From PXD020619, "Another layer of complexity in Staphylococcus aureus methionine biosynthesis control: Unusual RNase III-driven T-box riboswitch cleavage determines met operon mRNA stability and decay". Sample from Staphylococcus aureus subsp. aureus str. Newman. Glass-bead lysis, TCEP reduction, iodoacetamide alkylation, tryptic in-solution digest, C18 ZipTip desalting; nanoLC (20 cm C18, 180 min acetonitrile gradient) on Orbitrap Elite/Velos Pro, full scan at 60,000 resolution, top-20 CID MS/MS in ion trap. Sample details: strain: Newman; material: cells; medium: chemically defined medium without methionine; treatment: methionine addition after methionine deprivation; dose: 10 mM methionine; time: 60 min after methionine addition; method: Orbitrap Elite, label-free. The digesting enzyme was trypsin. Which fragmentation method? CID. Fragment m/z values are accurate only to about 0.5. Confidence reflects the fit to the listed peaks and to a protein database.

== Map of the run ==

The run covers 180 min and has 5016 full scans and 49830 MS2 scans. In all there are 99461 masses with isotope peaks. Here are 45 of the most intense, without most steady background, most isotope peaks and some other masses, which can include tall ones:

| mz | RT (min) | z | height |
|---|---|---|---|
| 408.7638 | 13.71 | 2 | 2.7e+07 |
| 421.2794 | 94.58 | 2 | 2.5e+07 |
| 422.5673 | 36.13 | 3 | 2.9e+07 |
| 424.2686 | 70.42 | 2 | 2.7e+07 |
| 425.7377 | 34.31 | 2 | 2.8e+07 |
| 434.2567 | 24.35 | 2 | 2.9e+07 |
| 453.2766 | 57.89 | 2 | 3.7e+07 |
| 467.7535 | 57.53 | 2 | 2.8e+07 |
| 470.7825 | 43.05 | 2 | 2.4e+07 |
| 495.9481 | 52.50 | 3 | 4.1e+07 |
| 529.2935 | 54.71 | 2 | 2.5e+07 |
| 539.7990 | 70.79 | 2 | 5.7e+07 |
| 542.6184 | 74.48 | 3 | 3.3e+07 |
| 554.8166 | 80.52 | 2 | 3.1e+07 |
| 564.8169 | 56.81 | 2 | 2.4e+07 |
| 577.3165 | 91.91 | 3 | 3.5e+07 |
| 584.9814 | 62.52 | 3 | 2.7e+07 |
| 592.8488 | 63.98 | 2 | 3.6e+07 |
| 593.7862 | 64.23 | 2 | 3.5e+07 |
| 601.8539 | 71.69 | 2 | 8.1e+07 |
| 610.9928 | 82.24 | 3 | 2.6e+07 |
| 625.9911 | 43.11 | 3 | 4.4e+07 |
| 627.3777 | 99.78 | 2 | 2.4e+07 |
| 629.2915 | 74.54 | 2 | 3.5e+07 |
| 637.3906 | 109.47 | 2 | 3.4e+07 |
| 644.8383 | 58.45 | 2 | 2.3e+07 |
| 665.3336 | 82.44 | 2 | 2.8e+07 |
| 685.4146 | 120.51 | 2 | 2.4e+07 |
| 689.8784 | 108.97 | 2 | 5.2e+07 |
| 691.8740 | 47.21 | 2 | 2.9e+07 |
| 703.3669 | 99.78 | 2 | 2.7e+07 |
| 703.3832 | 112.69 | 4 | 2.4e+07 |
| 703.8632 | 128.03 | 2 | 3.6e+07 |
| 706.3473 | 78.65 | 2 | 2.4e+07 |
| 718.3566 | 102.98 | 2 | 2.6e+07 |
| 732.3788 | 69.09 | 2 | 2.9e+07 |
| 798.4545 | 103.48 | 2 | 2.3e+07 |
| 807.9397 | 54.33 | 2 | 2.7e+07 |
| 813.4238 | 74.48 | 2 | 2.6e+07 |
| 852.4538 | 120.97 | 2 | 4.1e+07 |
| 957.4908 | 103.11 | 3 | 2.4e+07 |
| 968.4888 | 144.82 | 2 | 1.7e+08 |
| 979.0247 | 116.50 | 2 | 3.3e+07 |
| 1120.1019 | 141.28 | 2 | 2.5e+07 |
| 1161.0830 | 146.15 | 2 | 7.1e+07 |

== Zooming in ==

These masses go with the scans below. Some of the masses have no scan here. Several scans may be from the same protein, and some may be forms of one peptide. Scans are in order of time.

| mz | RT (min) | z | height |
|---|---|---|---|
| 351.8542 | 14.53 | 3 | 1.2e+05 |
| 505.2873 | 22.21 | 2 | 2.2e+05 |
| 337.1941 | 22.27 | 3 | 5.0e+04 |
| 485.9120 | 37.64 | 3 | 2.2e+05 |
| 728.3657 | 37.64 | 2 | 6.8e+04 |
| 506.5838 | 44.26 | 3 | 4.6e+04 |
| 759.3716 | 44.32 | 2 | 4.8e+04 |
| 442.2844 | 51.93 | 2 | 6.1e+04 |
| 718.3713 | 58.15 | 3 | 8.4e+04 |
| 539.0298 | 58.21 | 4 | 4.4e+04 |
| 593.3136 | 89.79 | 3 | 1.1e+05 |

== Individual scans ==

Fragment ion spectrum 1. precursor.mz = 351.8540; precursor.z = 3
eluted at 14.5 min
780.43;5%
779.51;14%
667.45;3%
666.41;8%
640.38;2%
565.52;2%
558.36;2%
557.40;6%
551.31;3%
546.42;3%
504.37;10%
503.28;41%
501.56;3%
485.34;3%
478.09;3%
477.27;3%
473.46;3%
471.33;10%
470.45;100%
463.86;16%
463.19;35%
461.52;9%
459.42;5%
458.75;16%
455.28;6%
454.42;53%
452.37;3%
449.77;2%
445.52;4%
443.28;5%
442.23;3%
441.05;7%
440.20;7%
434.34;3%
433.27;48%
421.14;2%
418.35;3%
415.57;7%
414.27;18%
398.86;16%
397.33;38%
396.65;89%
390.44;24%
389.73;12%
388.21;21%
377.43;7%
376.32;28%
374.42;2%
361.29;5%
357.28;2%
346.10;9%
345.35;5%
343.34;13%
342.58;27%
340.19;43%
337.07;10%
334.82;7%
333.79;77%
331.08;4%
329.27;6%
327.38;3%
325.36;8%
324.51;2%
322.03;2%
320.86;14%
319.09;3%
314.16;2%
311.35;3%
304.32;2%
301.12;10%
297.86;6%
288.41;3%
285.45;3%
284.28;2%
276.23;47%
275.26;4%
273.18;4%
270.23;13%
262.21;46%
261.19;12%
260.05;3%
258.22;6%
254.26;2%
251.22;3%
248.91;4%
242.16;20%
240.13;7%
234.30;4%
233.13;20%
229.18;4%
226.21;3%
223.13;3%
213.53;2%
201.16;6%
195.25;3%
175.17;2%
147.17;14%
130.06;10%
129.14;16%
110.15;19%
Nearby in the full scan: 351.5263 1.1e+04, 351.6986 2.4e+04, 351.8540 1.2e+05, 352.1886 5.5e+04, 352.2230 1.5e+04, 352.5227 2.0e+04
Possible identities:
#1 HYLHDIQK, 99%
Protein: Uncharacterized protein (NWMN_1381, A0A0H3KGK7)
Labelled peaks: imm. H = 110.15, y1-H2O = 129.14, y1 = 147.17, a2 = 273.18, y2 = 275.26, b4²⁺ = 276.23, b2 = 301.12, y5²⁺ = 320.86, b5²⁺ = 333.79, precursor-H2O³⁺ = 346.10, y3 = 388.21, b6²⁺ = 390.44, b3 = 414.27, b7²⁺ = 454.42, y7²⁺ = 458.75, y4 = 503.28, y4+i = 504.37, b4 = 551.31, y5 = 640.38, b5 = 666.41, b5+i = 667.45, b6 = 779.51, b6+i = 780.43

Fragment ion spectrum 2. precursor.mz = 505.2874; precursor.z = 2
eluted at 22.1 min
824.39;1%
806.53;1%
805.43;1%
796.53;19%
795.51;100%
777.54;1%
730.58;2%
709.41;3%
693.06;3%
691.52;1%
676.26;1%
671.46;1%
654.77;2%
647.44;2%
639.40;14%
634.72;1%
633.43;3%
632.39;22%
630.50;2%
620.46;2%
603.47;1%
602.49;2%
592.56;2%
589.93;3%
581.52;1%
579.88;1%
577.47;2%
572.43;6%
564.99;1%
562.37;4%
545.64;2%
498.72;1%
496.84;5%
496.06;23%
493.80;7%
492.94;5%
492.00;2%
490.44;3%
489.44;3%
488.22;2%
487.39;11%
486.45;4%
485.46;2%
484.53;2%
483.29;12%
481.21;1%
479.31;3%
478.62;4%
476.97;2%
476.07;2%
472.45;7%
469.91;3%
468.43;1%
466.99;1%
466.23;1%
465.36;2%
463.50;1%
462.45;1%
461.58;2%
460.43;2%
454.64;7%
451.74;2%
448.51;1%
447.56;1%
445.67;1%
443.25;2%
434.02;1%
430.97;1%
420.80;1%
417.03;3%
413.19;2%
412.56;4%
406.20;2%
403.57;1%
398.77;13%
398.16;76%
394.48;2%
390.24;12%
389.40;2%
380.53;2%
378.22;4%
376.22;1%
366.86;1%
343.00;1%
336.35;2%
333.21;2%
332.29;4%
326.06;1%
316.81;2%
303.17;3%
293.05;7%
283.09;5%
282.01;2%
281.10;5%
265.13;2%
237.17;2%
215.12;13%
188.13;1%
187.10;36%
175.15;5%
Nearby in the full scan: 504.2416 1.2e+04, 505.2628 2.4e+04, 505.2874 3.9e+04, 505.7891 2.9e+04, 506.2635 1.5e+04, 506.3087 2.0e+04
Possible identities:
#1 TIYEISKR, 99%
Protein: Probable nicotinate-nucleotide adenylyltransferase (nadD, A0A2X2JV03)
Labelled peaks: y1 = 175.15, a2 = 187.10, b2 = 215.12, y2 = 303.17, b3 = 378.22, y3 = 390.24, y6²⁺ = 398.16, a4 = 479.31, precursor-H2O²⁺ = 496.06, b5 = 620.46, y5 = 632.39, y5+i = 633.43, y6 = 795.51, y6+i = 796.53

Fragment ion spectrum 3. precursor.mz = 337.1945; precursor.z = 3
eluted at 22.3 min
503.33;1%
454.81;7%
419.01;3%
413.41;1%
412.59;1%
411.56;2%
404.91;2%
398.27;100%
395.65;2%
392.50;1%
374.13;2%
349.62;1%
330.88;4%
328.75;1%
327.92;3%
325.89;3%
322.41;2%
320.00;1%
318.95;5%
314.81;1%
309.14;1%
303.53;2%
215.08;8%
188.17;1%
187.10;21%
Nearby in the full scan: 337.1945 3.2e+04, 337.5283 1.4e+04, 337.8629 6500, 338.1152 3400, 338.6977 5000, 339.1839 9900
Possible identities:
#1 TIYEISKR, 95%
Protein: Probable nicotinate-nucleotide adenylyltransferase (nadD, A0A2X2JV03)
Labelled peaks: a2 = 187.10, b2 = 215.08, y6²⁺ = 398.27, y7²⁺ = 454.81

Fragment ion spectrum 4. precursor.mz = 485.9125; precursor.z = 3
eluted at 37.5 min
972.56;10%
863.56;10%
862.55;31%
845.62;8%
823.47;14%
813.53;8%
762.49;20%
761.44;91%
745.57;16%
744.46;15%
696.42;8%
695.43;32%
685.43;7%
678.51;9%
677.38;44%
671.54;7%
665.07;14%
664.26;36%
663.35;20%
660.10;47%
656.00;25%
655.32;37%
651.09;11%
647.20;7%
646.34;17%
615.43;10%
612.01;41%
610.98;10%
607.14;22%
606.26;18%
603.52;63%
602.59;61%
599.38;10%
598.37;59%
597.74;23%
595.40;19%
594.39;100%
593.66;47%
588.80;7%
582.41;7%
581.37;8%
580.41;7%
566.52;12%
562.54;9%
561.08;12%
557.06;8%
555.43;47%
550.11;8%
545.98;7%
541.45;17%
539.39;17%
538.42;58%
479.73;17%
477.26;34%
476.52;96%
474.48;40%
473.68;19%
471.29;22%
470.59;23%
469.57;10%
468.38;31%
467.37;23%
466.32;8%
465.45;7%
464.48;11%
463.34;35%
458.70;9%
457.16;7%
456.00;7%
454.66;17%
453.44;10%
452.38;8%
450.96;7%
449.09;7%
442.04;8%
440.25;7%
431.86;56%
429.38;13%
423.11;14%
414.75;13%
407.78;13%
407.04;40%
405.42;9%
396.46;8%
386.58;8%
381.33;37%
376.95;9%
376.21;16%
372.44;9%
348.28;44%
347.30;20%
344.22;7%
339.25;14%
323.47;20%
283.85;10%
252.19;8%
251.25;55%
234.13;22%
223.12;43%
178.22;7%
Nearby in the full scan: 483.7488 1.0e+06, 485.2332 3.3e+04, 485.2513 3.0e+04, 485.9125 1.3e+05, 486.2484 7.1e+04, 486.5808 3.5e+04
Possible identities:
#1 HLDDITYNHLSK, 99%
Protein: Uncharacterized protein (NWMN_1381, A0A0H3KGK7)
Labelled peaks: y2 = 234.13, b2 = 251.25, b6-H2O²⁺ = 339.25, y3 = 347.30, b6²⁺ or b3-H2O = 348.28, y6²⁺ = 381.33, y7²⁺ = 431.86, y4-H2O = 466.32, y4-NH3 = 467.37, y9²⁺ = 545.98, b9²⁺ = 555.43, y5-H2O = 580.41, y5-NH3 = 581.37, b5 = 594.39, b5+i = 595.40, y5 = 598.37, y5+i = 599.38, y10²⁺ = 603.52, b10²⁺ = 612.01, b11²⁺ = 655.32, y11²⁺ = 660.10, b6 = 695.43, b6+i = 696.42, y6-NH3 = 744.46, y6 = 761.44, y6+i = 762.49, y7 = 862.55, y7+i = 863.56, b8 = 972.56

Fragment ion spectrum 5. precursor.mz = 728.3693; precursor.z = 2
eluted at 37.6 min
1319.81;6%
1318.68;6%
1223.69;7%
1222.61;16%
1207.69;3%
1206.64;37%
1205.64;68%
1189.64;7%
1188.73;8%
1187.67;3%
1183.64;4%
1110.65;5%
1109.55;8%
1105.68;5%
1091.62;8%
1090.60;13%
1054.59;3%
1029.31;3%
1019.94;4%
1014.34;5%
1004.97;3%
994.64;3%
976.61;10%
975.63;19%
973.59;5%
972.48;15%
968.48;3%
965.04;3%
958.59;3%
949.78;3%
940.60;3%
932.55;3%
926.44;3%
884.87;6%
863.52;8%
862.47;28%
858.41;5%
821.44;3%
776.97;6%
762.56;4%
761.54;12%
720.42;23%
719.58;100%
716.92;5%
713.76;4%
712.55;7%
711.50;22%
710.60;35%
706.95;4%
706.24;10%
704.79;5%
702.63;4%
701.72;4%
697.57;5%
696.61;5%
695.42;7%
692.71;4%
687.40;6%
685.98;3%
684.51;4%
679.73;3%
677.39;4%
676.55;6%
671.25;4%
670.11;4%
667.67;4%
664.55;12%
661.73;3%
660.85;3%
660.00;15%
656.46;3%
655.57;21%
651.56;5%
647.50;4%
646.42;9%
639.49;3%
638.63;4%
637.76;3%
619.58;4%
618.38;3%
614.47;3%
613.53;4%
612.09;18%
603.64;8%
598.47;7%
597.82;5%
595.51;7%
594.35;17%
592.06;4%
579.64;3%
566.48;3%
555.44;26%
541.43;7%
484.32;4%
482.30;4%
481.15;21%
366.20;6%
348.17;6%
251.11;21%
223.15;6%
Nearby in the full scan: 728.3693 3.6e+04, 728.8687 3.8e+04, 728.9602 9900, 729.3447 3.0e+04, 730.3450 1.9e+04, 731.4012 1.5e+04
Same neutral mass as scan 4, in a different charge state and at about the same time. Shared peaks include that scan's b8, b9²⁺, b10²⁺, b11²⁺, y5, y6, y7 and y11²⁺.
Possible identities:
#1 HLDDITYNHLSK, 90%
Protein: Uncharacterized protein (NWMN_1381, A0A0H3KGK7)
Labelled peaks: a2 = 223.15, b2 = 251.11, b3-H2O = 348.17, b3 = 366.20, b4 = 481.15, b4+i = 482.30, y4 = 484.32, b9²⁺ = 555.44, b5 = 594.35, b5+i = 595.51, y5 = 598.47, b10²⁺ = 612.09, b11²⁺ = 655.57, y11²⁺ = 660.00, b6 = 695.42, precursor-H2O²⁺ = 719.58, y6 = 761.54, y6+i = 762.56, b7 = 858.41, y7 = 862.47, y7+i = 863.52, b8 = 972.48, b8+i = 973.59, y8 = 975.63, y8+i = 976.61, y9 = 1090.60, b9 = 1109.55, b9+i = 1110.65, y10-H2O = 1187.67, y10 = 1205.64, y10+i = 1206.64, b10 = 1222.61, b10+i = 1223.69, y11 = 1318.68, y11+i = 1319.81

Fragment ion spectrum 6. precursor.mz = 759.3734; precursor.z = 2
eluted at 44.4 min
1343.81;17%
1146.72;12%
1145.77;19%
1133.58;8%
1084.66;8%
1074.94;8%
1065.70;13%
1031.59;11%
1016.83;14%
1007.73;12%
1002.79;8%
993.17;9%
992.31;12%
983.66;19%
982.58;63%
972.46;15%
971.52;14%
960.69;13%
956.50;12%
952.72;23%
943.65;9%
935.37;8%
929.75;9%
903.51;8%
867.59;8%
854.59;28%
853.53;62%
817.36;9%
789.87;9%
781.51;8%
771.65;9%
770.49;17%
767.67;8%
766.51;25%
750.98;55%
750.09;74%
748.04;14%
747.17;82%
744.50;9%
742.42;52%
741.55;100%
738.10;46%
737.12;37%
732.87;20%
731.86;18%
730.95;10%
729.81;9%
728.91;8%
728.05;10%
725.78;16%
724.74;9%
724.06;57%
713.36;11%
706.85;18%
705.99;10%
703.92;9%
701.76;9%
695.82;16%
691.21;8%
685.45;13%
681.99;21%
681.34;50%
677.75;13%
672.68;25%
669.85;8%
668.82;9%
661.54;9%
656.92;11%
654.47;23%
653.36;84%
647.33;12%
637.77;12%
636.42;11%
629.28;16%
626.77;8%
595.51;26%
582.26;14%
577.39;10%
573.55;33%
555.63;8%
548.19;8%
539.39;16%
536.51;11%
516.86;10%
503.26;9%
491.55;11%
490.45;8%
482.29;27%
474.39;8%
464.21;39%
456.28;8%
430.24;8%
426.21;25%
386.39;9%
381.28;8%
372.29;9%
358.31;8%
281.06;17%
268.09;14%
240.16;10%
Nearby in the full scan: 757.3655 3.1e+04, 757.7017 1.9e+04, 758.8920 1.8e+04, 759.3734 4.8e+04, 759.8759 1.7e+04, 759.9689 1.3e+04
Possible identities:
#1 GVSEYESININHR, 99%
Protein: Uncharacterized protein (NWMN_1381, A0A0H3KGK7)
Labelled peaks: y3 = 426.21, y4 = 539.39, y9²⁺ = 573.55, y5-NH3 = 636.42, b6-H2O = 647.33, y5 = 653.36, y5+i = 654.47, y11²⁺ = 681.34, y12²⁺ = 730.95, precursor-H2O²⁺ = 750.09, y6 = 766.51, y6+i = 767.67, y7 = 853.53, y7+i = 854.59, y8 = 982.58, y8+i = 983.66, y9 = 1145.77, y9+i = 1146.72

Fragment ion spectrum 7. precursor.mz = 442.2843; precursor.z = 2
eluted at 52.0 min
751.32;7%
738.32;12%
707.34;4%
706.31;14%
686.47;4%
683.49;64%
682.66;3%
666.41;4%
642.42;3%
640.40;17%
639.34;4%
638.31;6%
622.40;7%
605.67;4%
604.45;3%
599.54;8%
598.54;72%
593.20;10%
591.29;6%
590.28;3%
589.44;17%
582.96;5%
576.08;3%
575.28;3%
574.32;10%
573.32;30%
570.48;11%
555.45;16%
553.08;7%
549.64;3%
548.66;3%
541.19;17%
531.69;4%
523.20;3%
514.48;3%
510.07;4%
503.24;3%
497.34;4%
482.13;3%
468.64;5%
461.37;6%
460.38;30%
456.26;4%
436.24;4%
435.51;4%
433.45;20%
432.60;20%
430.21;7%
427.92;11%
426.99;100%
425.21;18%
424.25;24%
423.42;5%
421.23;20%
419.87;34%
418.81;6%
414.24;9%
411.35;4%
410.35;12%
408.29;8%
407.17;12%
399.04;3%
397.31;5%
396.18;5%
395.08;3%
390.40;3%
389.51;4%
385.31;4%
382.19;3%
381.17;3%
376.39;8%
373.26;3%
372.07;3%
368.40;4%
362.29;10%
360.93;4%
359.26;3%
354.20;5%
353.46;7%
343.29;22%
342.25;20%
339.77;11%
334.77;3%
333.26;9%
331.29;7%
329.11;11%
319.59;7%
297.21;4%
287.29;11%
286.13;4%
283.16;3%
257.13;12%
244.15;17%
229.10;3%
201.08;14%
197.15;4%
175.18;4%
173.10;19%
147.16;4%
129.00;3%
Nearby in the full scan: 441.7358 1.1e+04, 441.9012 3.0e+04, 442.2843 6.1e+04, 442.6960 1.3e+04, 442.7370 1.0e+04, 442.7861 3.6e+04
Possible identities:
#1 SIQVLVPK, 99%
Protein: Probable nicotinate-nucleotide adenylyltransferase (nadD, A0A2X2JV03)
Labelled peaks: y1 = 147.16, a2 = 173.10, b2 = 201.08, y2 = 244.15, b3 = 329.11, y6²⁺ = 342.25, y3 = 343.29, precursor-H2O²⁺ = 433.45, y4 = 456.26, b5 = 541.19, y5 = 555.45, b6-H2O = 622.40, b6 = 640.40, y6-NH3 = 666.41, y6 = 683.49

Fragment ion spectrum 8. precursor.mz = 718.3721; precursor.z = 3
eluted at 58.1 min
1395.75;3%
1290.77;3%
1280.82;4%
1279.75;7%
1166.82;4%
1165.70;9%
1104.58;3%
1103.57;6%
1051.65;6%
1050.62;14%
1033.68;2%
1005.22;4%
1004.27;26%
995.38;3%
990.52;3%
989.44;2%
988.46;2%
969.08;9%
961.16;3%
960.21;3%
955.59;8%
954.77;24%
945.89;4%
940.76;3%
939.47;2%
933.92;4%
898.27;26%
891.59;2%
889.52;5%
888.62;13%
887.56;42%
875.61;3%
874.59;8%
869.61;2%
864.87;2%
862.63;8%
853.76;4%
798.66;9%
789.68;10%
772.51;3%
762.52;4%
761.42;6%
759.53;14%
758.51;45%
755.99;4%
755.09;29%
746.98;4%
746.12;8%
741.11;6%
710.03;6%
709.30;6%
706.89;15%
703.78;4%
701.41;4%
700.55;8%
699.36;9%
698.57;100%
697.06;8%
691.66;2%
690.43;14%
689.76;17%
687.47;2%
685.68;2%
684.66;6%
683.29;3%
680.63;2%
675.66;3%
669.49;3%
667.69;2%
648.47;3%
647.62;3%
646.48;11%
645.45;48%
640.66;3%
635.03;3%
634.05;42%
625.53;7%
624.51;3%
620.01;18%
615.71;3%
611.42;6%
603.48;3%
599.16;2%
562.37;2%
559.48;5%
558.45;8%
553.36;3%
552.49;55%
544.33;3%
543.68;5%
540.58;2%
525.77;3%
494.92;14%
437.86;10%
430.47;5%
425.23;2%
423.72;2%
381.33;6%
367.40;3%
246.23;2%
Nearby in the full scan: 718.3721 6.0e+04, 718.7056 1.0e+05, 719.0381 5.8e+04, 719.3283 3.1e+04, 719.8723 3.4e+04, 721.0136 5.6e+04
Possible identities:
#1 SSLHHQALNDYEISQAIVK, 99%
Protein: Uncharacterized protein (NWMN_1381, A0A0H3KGK7)
Labelled peaks: y2 = 246.23, b4 = 425.23, y4 = 430.47, b8²⁺ = 437.86, b9²⁺ = 494.92, b5-H2O = 544.33, b10²⁺ = 552.49, y5 = 558.45, b5 = 562.37, b11²⁺ = 634.05, y6 = 645.45, y6+i = 646.48, b6 = 690.43, y12²⁺ = 697.06, b12²⁺ = 698.57, b13²⁺ = 755.09, y7 = 758.51, y7+i = 759.53, b7 = 761.42, b14-H2O²⁺ = 789.68, b14²⁺ = 798.66, b15²⁺ = 862.63, b8 = 874.59, b8+i = 875.61, y8 = 887.56, y8+i = 888.62, b16²⁺ = 898.27, b17²⁺ = 954.77, b9 = 988.46, b18²⁺ = 1004.27, y9 = 1050.62, y9+i = 1051.65, b10 = 1103.57, b10+i = 1104.58, y10 = 1165.70, y10+i = 1166.82, y11 = 1279.75, y11+i = 1280.82, b12 = 1395.75

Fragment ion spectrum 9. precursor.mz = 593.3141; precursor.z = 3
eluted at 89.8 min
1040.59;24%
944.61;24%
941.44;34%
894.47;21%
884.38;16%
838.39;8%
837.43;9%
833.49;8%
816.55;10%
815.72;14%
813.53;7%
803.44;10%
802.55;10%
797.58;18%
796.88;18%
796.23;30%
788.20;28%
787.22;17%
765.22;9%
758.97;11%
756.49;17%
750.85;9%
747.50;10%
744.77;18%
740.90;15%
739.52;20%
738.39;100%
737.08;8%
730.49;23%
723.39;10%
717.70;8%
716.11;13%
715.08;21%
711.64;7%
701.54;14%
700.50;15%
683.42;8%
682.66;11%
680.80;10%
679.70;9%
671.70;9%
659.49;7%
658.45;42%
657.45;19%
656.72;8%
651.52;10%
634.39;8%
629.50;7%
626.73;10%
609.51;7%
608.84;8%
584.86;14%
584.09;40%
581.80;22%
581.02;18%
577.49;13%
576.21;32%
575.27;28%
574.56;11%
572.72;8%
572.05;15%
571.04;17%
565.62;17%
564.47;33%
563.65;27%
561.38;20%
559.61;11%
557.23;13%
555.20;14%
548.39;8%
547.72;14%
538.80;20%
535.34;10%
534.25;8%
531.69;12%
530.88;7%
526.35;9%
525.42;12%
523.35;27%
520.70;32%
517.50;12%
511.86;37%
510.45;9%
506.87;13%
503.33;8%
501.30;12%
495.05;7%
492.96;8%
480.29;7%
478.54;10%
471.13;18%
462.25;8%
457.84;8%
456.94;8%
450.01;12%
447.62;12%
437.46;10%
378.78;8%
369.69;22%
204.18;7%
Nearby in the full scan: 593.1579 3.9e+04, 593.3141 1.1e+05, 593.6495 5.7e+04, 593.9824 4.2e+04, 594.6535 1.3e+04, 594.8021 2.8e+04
Possible identities: unidentified

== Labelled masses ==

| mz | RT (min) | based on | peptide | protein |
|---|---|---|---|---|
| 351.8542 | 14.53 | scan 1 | HYLHDIQK | Uncharacterized protein (A0A0H3KGK7) |
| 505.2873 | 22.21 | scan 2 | TIYEISKR | nadD |
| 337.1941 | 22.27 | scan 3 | TIYEISKR | nadD |
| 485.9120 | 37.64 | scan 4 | HLDDITYNHLSK | Uncharacterized protein (A0A0H3KGK7) |
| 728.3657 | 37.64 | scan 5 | HLDDITYNHLSK | Uncharacterized protein (A0A0H3KGK7) |
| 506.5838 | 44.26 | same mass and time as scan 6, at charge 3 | GVSEYESININHR | Uncharacterized protein (A0A0H3KGK7) |
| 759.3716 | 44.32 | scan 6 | GVSEYESININHR | Uncharacterized protein (A0A0H3KGK7) |
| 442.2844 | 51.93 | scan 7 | SIQVLVPK | nadD |
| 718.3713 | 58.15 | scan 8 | SSLHHQALNDYEISQAIVK | Uncharacterized protein (A0A0H3KGK7) |
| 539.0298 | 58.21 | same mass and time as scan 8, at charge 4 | SSLHHQALNDYEISQAIVK | Uncharacterized protein (A0A0H3KGK7) |
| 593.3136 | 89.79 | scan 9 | unknown | - |

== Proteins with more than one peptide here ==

- Scans 1, 4, 5, 6 and 8: 4 peptides of Uncharacterized protein (NWMN_1381, A0A0H3KGK7). These scans cover residues 18-30, 57-68, 109-127 and 175-182 of its 190 residues.
- Scans 2, 3 and 7: 2 peptides of Probable nicotinate-nucleotide adenylyltransferase (nadD, A0A2X2JV03). These scans cover residues 168-175 and 340-347 of its 380 residues.